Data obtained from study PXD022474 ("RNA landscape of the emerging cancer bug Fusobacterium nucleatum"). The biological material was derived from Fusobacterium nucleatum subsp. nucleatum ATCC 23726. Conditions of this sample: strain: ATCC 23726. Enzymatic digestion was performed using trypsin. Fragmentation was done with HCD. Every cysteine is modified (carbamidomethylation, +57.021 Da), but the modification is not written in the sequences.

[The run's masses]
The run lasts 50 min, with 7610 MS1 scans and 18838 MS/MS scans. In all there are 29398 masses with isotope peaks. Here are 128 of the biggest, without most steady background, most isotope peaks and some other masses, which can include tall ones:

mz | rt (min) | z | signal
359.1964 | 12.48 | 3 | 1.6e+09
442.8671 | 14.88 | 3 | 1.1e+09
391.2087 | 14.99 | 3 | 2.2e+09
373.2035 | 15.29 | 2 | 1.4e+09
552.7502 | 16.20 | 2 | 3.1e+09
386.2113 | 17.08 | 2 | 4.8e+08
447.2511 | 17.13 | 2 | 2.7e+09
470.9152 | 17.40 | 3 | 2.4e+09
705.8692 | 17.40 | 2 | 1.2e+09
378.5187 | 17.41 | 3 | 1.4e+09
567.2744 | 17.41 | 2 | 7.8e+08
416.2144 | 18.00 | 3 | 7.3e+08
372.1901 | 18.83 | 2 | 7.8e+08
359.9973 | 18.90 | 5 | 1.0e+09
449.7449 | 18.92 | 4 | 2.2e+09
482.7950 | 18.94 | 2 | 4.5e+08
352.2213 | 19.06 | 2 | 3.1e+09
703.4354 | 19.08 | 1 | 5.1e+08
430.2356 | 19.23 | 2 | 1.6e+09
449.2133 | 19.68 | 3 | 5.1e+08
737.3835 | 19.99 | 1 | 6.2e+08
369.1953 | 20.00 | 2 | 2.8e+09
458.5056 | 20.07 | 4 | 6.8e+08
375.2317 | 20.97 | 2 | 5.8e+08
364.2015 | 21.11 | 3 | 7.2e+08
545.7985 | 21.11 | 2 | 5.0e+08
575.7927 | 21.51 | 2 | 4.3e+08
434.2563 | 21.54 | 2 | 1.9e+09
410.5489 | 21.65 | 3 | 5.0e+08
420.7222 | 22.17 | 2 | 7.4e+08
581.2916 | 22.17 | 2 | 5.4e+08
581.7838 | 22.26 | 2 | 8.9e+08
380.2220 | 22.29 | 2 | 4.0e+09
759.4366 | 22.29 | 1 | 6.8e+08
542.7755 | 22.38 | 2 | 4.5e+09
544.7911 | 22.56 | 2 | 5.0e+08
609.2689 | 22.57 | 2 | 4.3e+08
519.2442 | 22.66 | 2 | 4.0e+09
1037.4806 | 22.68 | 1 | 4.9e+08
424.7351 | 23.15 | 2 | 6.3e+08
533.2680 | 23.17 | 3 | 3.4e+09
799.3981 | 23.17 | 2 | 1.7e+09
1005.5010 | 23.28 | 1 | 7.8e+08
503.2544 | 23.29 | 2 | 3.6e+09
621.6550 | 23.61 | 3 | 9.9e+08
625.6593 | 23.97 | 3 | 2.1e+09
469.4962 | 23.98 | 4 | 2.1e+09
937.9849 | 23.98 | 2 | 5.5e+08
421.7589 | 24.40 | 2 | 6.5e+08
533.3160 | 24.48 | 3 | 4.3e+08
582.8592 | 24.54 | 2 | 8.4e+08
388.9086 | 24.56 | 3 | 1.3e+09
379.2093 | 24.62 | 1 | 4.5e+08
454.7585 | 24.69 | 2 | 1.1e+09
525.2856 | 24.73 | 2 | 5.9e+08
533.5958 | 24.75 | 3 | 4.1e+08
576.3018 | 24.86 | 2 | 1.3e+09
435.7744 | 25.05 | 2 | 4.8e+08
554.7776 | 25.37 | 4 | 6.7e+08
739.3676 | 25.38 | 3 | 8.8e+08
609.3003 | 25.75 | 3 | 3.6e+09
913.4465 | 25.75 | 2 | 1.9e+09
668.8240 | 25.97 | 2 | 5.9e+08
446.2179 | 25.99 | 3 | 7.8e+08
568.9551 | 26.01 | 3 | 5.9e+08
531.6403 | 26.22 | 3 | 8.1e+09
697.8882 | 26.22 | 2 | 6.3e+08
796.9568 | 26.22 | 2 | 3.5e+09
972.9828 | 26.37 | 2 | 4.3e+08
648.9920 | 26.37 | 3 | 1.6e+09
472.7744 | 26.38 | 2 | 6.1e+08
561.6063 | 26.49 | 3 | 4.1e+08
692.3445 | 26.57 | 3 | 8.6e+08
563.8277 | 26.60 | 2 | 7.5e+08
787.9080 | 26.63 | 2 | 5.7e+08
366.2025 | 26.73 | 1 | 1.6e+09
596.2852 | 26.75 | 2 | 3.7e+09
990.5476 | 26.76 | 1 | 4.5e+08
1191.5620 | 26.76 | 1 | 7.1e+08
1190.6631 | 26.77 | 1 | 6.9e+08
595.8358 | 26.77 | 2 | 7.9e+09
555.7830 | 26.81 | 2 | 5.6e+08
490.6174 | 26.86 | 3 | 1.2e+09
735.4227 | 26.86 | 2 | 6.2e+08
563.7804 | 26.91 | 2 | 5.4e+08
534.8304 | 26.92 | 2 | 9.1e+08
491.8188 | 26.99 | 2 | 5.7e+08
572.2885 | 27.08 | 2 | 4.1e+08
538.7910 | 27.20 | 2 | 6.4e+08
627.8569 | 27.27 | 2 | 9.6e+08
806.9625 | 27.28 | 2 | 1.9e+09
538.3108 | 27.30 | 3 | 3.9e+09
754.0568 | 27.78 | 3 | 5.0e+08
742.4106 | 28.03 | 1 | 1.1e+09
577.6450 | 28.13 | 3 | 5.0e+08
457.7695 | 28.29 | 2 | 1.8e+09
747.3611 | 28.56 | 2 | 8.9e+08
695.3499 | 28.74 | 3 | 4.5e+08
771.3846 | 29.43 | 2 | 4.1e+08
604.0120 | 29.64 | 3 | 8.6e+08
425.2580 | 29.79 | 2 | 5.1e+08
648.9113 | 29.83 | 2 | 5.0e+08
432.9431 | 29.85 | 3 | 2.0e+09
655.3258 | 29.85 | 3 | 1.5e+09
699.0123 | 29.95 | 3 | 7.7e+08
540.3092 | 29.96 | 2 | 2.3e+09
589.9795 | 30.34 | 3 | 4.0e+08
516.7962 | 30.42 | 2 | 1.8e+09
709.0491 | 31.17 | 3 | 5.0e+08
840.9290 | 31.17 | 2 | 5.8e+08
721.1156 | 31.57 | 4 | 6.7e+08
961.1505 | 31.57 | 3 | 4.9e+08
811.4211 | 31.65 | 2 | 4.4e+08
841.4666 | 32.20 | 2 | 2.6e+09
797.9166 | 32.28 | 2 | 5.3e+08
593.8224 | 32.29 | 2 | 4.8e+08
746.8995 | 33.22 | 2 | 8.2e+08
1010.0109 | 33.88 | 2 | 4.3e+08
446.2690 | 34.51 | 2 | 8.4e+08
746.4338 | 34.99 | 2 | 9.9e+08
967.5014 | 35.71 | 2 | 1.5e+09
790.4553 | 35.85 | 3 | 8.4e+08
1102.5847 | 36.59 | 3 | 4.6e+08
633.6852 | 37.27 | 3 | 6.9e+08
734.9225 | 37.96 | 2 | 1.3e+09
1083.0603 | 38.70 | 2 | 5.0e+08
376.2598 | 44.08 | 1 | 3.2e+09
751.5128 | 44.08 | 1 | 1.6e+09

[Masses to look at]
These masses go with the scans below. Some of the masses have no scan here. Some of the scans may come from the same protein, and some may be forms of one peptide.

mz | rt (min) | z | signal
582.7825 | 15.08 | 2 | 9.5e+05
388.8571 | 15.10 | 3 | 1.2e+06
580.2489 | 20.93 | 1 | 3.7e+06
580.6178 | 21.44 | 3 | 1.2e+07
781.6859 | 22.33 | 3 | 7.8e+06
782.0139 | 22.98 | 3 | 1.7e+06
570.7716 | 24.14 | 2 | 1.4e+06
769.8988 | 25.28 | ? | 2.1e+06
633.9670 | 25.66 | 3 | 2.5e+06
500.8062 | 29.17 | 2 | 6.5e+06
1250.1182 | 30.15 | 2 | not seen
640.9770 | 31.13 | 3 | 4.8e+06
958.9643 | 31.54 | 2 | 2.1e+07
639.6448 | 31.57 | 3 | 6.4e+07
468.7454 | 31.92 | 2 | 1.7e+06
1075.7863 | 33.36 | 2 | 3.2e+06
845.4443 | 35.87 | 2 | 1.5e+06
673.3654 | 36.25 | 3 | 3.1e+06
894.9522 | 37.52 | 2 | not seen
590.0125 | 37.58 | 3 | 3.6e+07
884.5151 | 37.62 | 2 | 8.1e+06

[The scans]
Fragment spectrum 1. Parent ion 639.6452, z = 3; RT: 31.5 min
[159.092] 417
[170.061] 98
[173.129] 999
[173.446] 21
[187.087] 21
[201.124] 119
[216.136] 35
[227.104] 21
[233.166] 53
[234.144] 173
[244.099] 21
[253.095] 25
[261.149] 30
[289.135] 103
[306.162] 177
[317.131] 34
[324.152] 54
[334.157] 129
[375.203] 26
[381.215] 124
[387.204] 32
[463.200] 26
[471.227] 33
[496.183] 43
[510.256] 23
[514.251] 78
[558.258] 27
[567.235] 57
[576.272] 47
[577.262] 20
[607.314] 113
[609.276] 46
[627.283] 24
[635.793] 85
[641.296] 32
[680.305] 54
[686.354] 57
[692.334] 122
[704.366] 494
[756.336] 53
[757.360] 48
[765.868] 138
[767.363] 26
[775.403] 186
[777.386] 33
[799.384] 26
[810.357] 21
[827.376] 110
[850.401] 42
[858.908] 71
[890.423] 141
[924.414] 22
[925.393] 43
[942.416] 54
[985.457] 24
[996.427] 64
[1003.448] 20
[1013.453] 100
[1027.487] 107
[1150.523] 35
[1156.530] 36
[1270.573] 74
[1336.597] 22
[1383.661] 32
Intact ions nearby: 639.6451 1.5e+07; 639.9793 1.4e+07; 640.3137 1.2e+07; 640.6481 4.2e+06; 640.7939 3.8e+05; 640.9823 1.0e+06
Fragment ions:
imm. W: 159.092
a2: 173.129
b2: 201.124
y2-H2O: 216.136
internal-PE: 227.104
y2: 234.144
internal-HD: 253.095
internal-WF-CO: 306.162
internal-WF: 334.157
internal-FIN: 375.203
y3: 381.215
b3: 387.204
internal-PPEF: 471.227
internal-NEHD: 496.183
y4: 510.256
b8++: 514.251
internal-PPEFS: 558.258
y5: 607.314
y11-NH3++: 627.283
y11++: 635.793
y6-H2O: 686.354
y12++: 692.334
y6: 704.366
y13-NH3++: 757.360
y13++: 765.868
y7: 775.403
y14-NH3++: 850.401
y14++: 858.908
y10: 1156.530
y11: 1270.573
y12: 1383.661
Interpretation: SIWFINEHDAPPEFSK, probability 0.99

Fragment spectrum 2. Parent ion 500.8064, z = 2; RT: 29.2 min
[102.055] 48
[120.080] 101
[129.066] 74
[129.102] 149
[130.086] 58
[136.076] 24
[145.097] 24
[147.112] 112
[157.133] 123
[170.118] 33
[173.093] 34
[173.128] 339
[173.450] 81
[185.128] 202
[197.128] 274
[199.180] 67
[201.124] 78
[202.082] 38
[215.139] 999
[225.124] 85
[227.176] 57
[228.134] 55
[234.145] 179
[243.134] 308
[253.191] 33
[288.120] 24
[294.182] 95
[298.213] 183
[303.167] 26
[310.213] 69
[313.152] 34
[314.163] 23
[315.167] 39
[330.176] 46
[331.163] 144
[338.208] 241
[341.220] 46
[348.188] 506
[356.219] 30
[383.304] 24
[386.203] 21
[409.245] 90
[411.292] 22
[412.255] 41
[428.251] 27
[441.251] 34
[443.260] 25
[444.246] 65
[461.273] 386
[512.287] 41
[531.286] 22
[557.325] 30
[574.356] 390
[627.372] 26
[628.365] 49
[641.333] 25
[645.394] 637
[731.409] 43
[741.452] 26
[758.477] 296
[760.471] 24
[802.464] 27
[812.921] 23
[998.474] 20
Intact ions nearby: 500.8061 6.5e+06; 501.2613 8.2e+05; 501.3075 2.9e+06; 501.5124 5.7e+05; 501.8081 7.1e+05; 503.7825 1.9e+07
Fragment ions:
a1: 102.055
y1-H2O: 129.102
y1-NH3: 130.086
y1: 147.112
internal-IA-CO: 157.133
internal-IA: 185.128
internal-II-CO: 199.180
internal-NS: 202.082
a2: 215.139
b2-H2O: 225.124
internal-II: 227.176
internal-IN: 228.134
y2: 234.145
b2: 243.134
internal-IIA: 298.213
internal-INS: 315.167
y3-H2O: 330.176
y3-NH3: 331.163
b3-H2O: 338.208
internal-LIN: 341.220
y3: 348.188
b3: 356.219
b4-H2O: 409.245
internal-ALIN: 412.255
internal-LINS: 428.251
y4-H2O: 443.260
y4-NH3: 444.246
y4: 461.273
y5-NH3: 557.325
y5: 574.356
y6-NH3: 628.365
y6: 645.394
y7-NH3: 741.452
y7: 758.477
Interpretation: EIIALINSK, probability 0.99

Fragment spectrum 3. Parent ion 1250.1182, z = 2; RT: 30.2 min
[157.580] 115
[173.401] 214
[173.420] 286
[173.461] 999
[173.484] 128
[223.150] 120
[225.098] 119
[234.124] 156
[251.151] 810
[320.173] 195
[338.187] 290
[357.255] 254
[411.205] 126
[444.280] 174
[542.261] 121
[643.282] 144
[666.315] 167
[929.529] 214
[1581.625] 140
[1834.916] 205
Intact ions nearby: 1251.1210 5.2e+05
Fragment ions:
internal-HS: 225.098
b2: 251.151
b3-H2O: 320.173
b3: 338.187
y3: 357.255
y4: 444.280
b6: 666.315
y8: 929.529
Interpretation: LHSVNN[Deamidated]GVDLEEFDKDIESPIK, probability 0.85; LHSVN[Deamidated]NGVDLEEFDKDIESPIK, probability 0.05

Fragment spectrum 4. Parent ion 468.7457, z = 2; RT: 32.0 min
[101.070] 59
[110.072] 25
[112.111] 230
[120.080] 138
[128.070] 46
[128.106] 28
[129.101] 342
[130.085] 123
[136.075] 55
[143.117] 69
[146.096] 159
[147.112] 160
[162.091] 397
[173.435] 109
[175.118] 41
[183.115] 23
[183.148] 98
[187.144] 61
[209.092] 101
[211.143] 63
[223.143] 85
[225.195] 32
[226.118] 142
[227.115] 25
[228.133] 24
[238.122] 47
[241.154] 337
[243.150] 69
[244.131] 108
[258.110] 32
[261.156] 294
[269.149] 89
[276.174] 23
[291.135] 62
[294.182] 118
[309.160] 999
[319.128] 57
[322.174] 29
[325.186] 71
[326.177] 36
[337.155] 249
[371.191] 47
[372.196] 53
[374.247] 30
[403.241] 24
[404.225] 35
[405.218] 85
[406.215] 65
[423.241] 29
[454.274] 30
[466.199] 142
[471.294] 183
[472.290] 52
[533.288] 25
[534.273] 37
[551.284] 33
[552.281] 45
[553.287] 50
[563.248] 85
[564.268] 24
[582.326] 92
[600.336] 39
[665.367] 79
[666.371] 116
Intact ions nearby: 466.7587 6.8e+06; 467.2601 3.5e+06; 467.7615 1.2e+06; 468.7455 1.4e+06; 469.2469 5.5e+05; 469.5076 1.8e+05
Fragment ions:
imm. F: 120.080
y1-H2O: 129.101
y1-NH3: 130.085
imm. Y: 136.075
a1: 146.096
y1: 147.112
internal-PI-CO: 183.148
internal-PI: 211.143
internal-IN: 228.133
y2-NH3: 244.131
y2: 261.156
a2: 309.160
internal-PIN: 325.186
b2: 337.155
y3: 374.247
y4-NH3: 454.274
b3: 466.199
y4: 471.294
b4: 563.248
y5-H2O: 582.326
y5: 600.336
Interpretation: [Delta:H(2)C(2)]-FYEPINK, probability 0.85

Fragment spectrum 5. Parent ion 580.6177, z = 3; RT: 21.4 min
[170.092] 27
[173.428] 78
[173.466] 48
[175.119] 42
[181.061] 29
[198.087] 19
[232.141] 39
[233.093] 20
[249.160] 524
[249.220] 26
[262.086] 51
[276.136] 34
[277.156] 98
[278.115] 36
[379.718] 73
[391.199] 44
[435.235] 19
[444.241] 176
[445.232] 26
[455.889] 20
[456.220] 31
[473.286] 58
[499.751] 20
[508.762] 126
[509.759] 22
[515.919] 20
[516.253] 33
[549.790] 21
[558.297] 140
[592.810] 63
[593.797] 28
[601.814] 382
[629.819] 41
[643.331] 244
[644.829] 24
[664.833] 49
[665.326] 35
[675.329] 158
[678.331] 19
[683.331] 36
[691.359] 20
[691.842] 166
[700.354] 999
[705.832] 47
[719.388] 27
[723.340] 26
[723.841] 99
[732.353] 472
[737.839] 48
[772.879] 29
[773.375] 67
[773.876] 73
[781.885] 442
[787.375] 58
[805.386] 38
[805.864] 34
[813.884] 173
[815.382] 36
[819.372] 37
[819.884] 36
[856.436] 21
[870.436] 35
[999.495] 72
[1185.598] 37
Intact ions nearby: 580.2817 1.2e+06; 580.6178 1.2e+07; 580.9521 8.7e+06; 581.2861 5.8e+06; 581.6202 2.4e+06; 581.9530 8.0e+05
Fragment ions:
y1: 175.119
y2: 232.141
a2: 249.160
internal-NM[Oxidation]: 262.086
b2: 277.156
internal-YN: 278.115
y6++: 379.718
b3: 391.199
y7-H2O++: 435.235
y7++: 444.241
y4: 473.286
y8-H2O++: 499.751
y8++: 508.762
y9++: 558.297
y10-H2O++: 592.810
y10++: 601.814
y11-CH4SO++: 643.331
y11++: 675.329
y12-CH4SO++: 700.354
y12-H2O++: 723.340
y12-NH3++: 723.841
y12++: 732.353
y13-CH4SO++: 781.885
y13++: 813.884
y8-NH3: 999.495
y10-NH3: 1185.598
Interpretation: LYNM[Oxidation]SVEEREQLGR, probability 0.99

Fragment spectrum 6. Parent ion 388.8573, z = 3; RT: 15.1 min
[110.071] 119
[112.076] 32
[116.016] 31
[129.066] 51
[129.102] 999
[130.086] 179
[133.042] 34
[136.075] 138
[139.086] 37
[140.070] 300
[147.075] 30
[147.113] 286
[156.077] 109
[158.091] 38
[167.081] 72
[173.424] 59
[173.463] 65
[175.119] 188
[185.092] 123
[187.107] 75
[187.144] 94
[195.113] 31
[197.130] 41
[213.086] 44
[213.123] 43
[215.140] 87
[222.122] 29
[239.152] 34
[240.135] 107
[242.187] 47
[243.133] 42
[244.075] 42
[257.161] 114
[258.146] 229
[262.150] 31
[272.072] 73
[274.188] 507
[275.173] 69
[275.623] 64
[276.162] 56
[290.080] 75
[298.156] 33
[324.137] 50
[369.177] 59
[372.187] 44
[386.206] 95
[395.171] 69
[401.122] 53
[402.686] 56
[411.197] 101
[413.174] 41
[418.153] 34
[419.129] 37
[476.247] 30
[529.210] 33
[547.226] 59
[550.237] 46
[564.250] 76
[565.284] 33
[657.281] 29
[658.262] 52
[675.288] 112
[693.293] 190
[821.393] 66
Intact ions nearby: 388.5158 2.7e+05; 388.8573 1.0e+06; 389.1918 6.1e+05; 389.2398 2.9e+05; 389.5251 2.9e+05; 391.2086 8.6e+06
Fragment ions:
y1-H2O: 129.102
y1-NH3: 130.086
y1: 147.113
b2-H2O: 213.086
y2-H2O: 257.161
y2-NH3: 258.146
y2: 275.173
y3-H2O: 386.206
y6-NH3++: 402.686
y6++: 411.197
internal-ECE: 419.129
y4-NH3: 547.226
y4: 564.250
y5-H2O: 675.288
y5: 693.293
y6: 821.393
Interpretation: ETLKECEQK, probability 0.99

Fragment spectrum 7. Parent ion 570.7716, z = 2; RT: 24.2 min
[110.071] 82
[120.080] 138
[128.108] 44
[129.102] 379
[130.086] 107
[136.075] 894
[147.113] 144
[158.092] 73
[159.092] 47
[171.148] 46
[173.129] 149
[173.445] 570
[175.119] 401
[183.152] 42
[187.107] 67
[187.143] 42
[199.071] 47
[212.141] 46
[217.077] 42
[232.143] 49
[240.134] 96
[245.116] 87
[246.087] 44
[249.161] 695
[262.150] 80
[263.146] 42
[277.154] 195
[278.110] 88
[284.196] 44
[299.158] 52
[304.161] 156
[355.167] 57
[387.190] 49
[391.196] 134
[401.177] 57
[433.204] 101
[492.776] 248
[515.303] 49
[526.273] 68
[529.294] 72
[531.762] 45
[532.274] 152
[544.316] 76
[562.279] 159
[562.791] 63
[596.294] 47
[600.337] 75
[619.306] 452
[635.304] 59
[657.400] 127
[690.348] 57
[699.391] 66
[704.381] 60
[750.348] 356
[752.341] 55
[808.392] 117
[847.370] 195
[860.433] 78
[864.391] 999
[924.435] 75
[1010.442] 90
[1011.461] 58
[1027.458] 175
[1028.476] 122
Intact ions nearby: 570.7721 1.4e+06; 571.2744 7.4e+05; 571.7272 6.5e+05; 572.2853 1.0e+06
Against scan 5, the neutral mass is about 599.30 Da lighter. The peaks in common include that scan's b2, b3 and y1.
Fragment ions:
imm. Y: 136.075
y1-NH3: 158.092
y1: 175.119
internal-SV: 187.107
a2: 249.161
b2: 277.154
y2: 304.161
b3: 391.196
y3: 433.204
y4: 532.274
y5: 619.306
y6: 750.348
y7-NH3: 847.370
y7: 864.391
y8-NH3: 1010.442
y8: 1027.458
Interpretation: LYNMSVEER, probability 0.99

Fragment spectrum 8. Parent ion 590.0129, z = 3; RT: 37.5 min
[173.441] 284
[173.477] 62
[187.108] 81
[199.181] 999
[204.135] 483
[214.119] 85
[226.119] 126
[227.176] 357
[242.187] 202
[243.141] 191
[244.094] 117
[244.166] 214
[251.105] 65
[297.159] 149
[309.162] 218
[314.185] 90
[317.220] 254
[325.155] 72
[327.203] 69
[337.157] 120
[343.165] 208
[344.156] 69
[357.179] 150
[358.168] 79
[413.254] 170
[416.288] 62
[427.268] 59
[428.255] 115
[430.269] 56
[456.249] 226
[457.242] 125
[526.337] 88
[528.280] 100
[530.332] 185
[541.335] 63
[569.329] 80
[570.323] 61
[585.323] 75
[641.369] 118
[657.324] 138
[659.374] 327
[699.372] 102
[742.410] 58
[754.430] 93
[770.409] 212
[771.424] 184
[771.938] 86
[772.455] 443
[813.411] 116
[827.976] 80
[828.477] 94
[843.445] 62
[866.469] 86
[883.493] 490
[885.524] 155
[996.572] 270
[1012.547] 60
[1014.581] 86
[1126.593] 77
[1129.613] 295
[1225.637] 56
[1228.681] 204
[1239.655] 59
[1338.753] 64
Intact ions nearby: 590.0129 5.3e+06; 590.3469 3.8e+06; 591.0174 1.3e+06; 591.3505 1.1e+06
Fragment ions:
y2-NH3: 187.108
a2: 199.181
y2: 204.135
internal-NV: 214.119
b2: 227.176
internal-LK: 242.187
internal-EN: 244.094
internal-ANK: 314.185
y3: 317.220
internal-NVL: 327.203
internal-ENV: 343.165
internal-IEN: 357.179
internal-ANKV: 413.254
y4: 416.288
internal-LANK: 427.268
internal-IENV: 456.249
internal-NKVD: 457.242
y5: 530.332
y6-H2O: 641.369
y6: 659.374
y14++: 771.424
y7: 772.455
y15++: 827.976
y15++ M+1: 828.477
b8-NH3: 866.469
b8: 883.493
b9: 996.572
y9: 1014.581
y10: 1129.613
y11: 1228.681
y12-H2O: 1338.753
Interpretation: ILANKVDEIIENVLKG, probability 0.99

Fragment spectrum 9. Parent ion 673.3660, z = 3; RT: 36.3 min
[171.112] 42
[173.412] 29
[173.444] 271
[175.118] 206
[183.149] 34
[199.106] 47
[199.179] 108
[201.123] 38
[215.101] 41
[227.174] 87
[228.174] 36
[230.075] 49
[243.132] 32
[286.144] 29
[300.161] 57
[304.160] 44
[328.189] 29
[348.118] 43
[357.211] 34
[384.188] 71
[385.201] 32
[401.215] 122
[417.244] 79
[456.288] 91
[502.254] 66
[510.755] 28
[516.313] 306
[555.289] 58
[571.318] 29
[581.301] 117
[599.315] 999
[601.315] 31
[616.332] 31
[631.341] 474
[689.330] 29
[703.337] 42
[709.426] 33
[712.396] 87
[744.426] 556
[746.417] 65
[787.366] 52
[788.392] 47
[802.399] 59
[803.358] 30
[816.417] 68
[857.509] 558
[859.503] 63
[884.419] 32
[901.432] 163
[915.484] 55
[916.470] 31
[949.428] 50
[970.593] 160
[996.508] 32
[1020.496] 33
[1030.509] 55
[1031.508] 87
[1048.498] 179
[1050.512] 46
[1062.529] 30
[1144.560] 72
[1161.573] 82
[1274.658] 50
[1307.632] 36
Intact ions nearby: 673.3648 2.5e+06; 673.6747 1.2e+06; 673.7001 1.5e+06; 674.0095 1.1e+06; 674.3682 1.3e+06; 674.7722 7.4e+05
Fragment ions:
y1: 175.118
internal-VD: 215.101
b2: 228.174
internal-DN: 230.075
internal-LE: 243.132
y2: 304.160
internal-IDV: 328.189
b3: 357.211
y3: 417.244
b4: 456.288
y4: 516.313
b5: 571.318
b10++: 581.301
y5: 631.341
y6: 744.426
y7: 857.509
b8: 901.432
y8: 970.593
a9: 1020.496
b9: 1048.498
b10-NH3: 1144.560
b10: 1161.573
b11: 1274.658
Interpretation: VKEVDTDNFLLIDVLER, probability 0.99
Probable co-eluting peptide: ILELM[Oxidation]EAVDNYIPTPER (3+, m/z 673.68): b2 227.174, y3 401.215, y5 599.315, y6 712.396, b7 816.417, b8 915.484, b9 1030.509

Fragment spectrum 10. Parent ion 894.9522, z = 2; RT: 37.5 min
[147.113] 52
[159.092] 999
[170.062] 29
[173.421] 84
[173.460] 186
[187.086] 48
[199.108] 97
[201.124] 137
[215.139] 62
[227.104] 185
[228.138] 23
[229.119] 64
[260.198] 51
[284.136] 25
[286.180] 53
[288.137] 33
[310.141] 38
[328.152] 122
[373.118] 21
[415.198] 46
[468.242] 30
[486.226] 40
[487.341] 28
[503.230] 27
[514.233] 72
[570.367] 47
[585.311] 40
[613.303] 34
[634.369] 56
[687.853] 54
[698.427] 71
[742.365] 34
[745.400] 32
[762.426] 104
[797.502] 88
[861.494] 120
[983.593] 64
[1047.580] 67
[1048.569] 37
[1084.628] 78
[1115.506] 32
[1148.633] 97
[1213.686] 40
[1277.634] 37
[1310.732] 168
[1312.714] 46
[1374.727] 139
Fragment ions:
y1: 147.113
imm. W: 159.092
internal-PE-CO: 199.108
a2: 201.124
internal-PE: 227.104
internal-VQ: 228.138
b2: 229.119
y2: 260.198
internal-TW: 288.137
internal-PET-H2O: 310.141
internal-PET: 328.152
b3: 415.198
internal-QM[Oxidation]NI: 503.230
internal-WPET: 514.233
y5-CH4SO: 570.367
internal-PETWV: 613.303
y5: 634.369
y11++: 687.853
y6-CH4SO: 698.427
y6-NH3: 745.400
y6: 762.426
y7: 861.494
y8: 1047.580
y9-CH4SO: 1084.628
y9: 1148.633
y10: 1277.634
y11: 1374.727
Interpretation: DLWPETWVQM[Oxidation]NIIK, probability 0.99

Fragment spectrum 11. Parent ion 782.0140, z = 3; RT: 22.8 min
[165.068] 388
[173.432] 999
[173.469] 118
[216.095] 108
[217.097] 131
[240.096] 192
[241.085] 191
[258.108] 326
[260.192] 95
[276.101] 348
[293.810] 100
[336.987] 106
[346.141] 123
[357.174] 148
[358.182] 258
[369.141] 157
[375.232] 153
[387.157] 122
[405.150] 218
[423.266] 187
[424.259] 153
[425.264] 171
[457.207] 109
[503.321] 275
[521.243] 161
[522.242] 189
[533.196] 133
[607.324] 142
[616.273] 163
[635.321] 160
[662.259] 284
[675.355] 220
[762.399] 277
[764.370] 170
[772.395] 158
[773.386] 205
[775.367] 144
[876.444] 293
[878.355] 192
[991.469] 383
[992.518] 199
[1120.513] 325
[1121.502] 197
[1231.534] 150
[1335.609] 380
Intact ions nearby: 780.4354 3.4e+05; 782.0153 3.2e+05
Fragment ions:
b2: 276.101
b3: 405.150
y4: 503.321
b4: 533.196
y11-NH3++: 616.273
y7: 762.399
y8: 876.444
y9: 991.469
y10: 1120.513
y11-NH3: 1231.534
y12: 1335.609
Interpretation: M[Oxidation]QEQEFSLSQEN[Deamidated]NSGDKVEK, probability 0.95; M[Oxidation]QEQEFSLSQENN[Deamidated]SGDKVEK, probability 0.05
The site of the modification is ambiguous.

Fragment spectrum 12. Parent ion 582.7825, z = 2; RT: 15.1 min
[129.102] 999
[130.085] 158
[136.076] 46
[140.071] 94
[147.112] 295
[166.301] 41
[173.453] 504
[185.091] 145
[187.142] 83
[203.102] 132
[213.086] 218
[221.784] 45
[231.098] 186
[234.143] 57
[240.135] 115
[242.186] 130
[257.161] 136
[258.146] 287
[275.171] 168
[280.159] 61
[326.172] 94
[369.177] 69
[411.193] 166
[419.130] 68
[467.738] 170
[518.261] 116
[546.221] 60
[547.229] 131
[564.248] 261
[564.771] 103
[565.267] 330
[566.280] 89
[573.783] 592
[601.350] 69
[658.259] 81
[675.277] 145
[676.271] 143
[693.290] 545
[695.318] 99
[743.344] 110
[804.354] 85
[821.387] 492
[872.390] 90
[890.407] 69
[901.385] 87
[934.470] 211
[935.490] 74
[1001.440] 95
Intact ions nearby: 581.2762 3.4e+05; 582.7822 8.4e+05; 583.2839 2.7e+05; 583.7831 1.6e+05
The same neutral mass as scan 6, at another charge and at about the same time. The peaks in common include scan 6's y1, y2, y4, y5, y6 and y6++.
Fragment ions:
y1-H2O: 129.102
y1-NH3: 130.085
y1: 147.112
a2: 203.102
b2-H2O: 213.086
b2: 231.098
internal-LK: 242.186
y2-H2O: 257.161
y2-NH3: 258.146
y2: 275.171
b3-H2O: 326.172
y6++: 411.193
y7++: 467.738
y8++: 518.261
y4: 564.248
precursor-H2O++: 573.783
y5-H2O: 675.277
y5-NH3: 676.271
y5: 693.290
b6-H2O: 743.344
y6-NH3: 804.354
y6: 821.387
b7-H2O: 872.390
b7: 890.407
y7: 934.470
b8-NH3: 1001.440
Interpretation: ETLKECEQK, probability 0.99

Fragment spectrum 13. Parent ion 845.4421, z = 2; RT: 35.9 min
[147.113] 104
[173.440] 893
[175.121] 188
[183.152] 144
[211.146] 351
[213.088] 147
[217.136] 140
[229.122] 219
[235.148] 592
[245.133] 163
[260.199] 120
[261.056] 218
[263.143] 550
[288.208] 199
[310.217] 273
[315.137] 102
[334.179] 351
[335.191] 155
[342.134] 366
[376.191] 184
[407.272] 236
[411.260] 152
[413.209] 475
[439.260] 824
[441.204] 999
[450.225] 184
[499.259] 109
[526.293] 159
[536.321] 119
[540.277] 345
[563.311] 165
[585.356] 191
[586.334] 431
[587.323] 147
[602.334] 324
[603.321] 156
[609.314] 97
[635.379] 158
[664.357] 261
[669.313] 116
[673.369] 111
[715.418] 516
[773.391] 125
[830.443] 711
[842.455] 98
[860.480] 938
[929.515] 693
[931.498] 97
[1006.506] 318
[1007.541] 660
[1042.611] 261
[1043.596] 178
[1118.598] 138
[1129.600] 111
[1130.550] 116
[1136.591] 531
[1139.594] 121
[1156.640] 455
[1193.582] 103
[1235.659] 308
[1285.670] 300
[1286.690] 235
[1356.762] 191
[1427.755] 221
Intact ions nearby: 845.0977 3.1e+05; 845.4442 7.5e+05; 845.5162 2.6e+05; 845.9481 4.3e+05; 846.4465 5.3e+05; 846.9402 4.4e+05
Fragment ions:
y1: 175.121
a2: 235.148
b2-H2O: 245.133
b2: 263.143
y2: 288.208
b3: 334.179
y5: 602.334
y6: 715.418
y7: 830.443
b8-H2O: 842.455
y8: 929.515
y9: 1042.611
y10: 1156.640
y11: 1285.670
y13: 1427.755
Interpretation: VYAAENLVDLANELR, probability 0.99

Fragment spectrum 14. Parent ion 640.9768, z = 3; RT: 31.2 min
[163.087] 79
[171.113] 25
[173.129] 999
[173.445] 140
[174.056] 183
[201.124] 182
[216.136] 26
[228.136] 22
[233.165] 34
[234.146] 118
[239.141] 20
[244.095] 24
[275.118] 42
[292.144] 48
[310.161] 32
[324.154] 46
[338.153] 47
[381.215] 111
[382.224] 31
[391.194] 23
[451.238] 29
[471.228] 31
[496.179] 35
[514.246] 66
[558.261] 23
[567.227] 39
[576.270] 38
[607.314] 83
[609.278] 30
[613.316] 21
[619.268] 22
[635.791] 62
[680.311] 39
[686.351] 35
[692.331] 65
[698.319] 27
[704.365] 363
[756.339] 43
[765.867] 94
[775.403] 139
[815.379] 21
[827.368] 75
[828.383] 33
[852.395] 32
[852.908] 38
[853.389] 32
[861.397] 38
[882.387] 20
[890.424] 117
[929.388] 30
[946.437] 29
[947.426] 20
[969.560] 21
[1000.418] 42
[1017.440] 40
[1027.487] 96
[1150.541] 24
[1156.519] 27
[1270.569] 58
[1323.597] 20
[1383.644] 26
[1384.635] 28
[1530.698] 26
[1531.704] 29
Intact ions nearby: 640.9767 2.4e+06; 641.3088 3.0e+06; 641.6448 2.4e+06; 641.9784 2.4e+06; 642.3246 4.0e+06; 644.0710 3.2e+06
Compared with scan 1, this peptide measures about 3.99 Da heavier. The peaks in common include scan 1's y6, y7, y10, y11, y11++, y12, y12++ and y13++. Shifted by that mass: that scan's b3 to 391.194.
Fragment ions:
a2: 173.129
b2: 201.124
y2-H2O: 216.136
internal-IN: 228.136
y2: 234.146
internal-NE: 244.095
internal-PPE: 324.154
internal-W[Trp->Kynurenin]F: 338.153
y3: 381.215
b3: 391.194
internal-PPEF: 471.228
internal-NEHD: 496.179
y9++: 514.246
y5: 607.314
b10++: 609.278
y11++: 635.791
y6-H2O: 686.351
y12++: 692.331
y6: 704.365
y13++: 765.867
y7: 775.403
y14-NH3++: 852.395
y8: 890.424
y9: 1027.487
y10: 1156.519
y11: 1270.569
y12: 1383.644
y13: 1530.698
y13 M+1: 1531.704
Interpretation: SIW[Trp->Kynurenin]FINEHDAPPEFSK, probability 0.90

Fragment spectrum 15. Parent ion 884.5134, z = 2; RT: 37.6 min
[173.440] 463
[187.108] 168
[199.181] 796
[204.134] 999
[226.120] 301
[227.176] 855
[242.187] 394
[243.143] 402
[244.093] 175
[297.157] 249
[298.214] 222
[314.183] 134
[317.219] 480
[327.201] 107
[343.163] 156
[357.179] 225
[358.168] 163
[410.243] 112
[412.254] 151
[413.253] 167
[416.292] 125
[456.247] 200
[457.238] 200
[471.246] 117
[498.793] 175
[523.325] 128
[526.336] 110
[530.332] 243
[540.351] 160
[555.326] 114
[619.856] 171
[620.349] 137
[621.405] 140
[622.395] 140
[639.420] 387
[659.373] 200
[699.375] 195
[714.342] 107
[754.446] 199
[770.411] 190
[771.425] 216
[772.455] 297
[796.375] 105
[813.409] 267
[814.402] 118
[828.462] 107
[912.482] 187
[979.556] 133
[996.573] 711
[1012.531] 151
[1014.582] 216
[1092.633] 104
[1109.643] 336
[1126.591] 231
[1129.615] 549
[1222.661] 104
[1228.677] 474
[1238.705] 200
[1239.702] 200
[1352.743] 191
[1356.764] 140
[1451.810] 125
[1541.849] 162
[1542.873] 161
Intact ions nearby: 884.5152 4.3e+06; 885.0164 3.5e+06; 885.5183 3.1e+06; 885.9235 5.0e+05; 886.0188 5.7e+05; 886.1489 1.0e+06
The same neutral mass as scan 8, in a different charge state and at about the same time. The peaks in common include scan 8's y4, y5, y6, y7, y9, y10, y11 and y14++.
Fragment ions:
y2-NH3: 187.108
a2: 199.181
y2: 204.134
b2: 227.176
internal-LK: 242.187
internal-EN: 244.093
b3: 298.214
internal-ANK: 314.183
y3: 317.219
internal-NVL: 327.201
internal-ENV: 343.163
internal-IEN: 357.179
b4: 412.254
internal-ANKV: 413.253
y4: 416.292
internal-IENV: 456.247
internal-NKVD: 457.238
internal-DEII: 471.246
b9++: 498.793
b5-NH3: 523.325
y5: 530.332
b5: 540.351
b10++: 555.326
b11++: 619.856
b6-H2O: 621.405
b6-NH3: 622.395
b6: 639.420
y6: 659.373
b7: 754.446
y14++: 771.425
y7: 772.455
b9-NH3: 979.556
b9: 996.573
y9: 1014.582
b10-NH3: 1092.633
b10: 1109.643
y10: 1129.615
y11: 1228.677
b11: 1238.705
b11 M+1: 1239.702
b12: 1352.743
y12: 1356.764
b13: 1451.810
y14: 1541.849
Interpretation: ILANKVDEIIENVLKG, probability 0.99

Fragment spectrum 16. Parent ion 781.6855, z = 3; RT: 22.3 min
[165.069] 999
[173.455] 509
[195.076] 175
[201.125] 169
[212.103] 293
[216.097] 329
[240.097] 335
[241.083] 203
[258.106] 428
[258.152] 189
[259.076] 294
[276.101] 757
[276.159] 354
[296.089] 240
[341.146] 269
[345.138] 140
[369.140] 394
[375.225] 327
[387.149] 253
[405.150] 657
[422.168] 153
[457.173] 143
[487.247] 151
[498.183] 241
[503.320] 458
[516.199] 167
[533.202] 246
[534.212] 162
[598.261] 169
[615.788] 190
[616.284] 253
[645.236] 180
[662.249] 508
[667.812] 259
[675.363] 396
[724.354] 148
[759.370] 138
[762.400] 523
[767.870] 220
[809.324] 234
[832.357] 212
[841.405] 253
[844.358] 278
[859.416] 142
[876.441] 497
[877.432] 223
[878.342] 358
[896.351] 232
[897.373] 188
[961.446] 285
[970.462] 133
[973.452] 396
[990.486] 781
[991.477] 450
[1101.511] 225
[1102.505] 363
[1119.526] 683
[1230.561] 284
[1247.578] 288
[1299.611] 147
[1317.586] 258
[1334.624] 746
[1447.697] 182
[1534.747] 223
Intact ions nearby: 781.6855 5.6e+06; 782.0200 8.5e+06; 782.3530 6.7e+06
Relative to scan 11, this peptide measures about 0.99 Da lighter. The peaks in common include that scan's b2, b3, b4, y4, y7 and y8. Shifted by that mass: that scan's y9 to 990.486, y10 to 1119.526, y12 to 1334.624.
Fragment ions:
internal-SL: 201.125
b2-CH4SO: 212.103
internal-SQ: 216.097
internal-QE-H2O: 240.097
internal-QE: 258.106
b2-NH3: 259.076
b2: 276.101
y2: 276.159
b3-CH4SO: 341.146
internal-SQE: 345.138
internal-EQE-H2O: 369.140
y3: 375.225
internal-EQE: 387.149
b3: 405.150
y4: 503.320
b4: 533.202
y11-NH3++: 615.788
y11-NH3++ M+1: 616.284
b5: 662.249
y12++: 667.812
y6: 675.363
y13++: 724.354
y14-NH3++: 759.370
y7: 762.400
y14++: 767.870
b6: 809.324
y15++: 841.405
y8-NH3: 859.416
y8: 876.441
b7-H2O: 878.342
b7: 896.351
y17-NH3++: 961.446
y9-NH3: 973.452
y9: 990.486
y10-H2O: 1101.511
y10-NH3: 1102.505
y10: 1119.526
y11-NH3: 1230.561
y11: 1247.578
y12-NH3: 1317.586
y12: 1334.624
y13: 1447.697
y14: 1534.747
Interpretation: M[Oxidation]QEQEFSLSQENNSGDKVEK, probability 0.99

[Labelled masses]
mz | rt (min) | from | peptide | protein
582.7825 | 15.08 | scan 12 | ETLKECEQK | Uncharacterized protein (D5R9W8)
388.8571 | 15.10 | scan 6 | ETLKECEQK | Uncharacterized protein (D5R9W8)
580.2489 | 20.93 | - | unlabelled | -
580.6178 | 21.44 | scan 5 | LYNM[Oxidation]SVEEREQLGR | Glycosyltransferase, group 1 family protein (D5RFG7)
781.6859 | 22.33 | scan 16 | M[Oxidation]QEQEFSLSQENNSGDKVEK | Uncharacterized protein (D5R9W8)
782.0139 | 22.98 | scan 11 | M[Oxidation]QEQEFSLSQEN[Deamidated]NSGDKVEK (site uncertain) | Uncharacterized protein (D5R9W8)
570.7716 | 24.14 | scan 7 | LYNMSVEER | Glycosyltransferase, group 1 family protein (D5RFG7)
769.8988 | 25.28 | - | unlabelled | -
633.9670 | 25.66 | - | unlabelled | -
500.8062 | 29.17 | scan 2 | EIIALINSK | Uncharacterized protein (D5R9W8)
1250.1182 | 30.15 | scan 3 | LHSVNN[Deamidated]GVDLEEFDKDIESPIK | Glycosyltransferase, group 1 family protein (D5RFG7)
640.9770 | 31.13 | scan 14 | SIW[Trp->Kynurenin]FINEHDAPPEFSK | Glycosyltransferase, group 1 family protein (D5RFG7)
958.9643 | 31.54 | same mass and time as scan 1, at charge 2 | SIWFINEHDAPPEFSK | Glycosyltransferase, group 1 family protein (D5RFG7)
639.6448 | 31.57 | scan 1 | SIWFINEHDAPPEFSK | Glycosyltransferase, group 1 family protein (D5RFG7)
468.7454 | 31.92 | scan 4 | [Delta:H(2)C(2)]-FYEPINK | Glycosyltransferase, group 1 family protein (D5RFG7)
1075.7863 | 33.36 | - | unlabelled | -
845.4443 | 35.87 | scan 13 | VYAAENLVDLANELR | Uncharacterized protein (D5R9W8)
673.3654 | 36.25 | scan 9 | VKEVDTDNFLLIDVLER | Uncharacterized protein (D5R9W8)
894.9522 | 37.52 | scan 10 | DLWPETWVQM[Oxidation]NIIK | Glycosyltransferase, group 1 family protein (D5RFG7)
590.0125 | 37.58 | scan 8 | ILANKVDEIIENVLKG | Glycosyltransferase, group 1 family protein (D5RFG7)
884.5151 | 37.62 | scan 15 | ILANKVDEIIENVLKG | Glycosyltransferase, group 1 family protein (D5RFG7)

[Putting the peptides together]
- Scans 1, 3, 4, 5, 7, 8, 10, 14 and 15: 7 peptides of Glycosyltransferase, group 1 family protein (HMPREF0397_1952, D5RFG7). These scans cover residues 3-18, 138-151, 194-215, 278-284, 361-374 and 388-403 of its 403 residues.
- Scans 2, 6, 9, 11, 12, 13 and 16: 5 peptides of Uncharacterized protein (HMPREF0397_0003, D5R9W8). These scans cover residues 1-20, 23-31, 97-113, 122-130 and 206-220 of its 329 residues.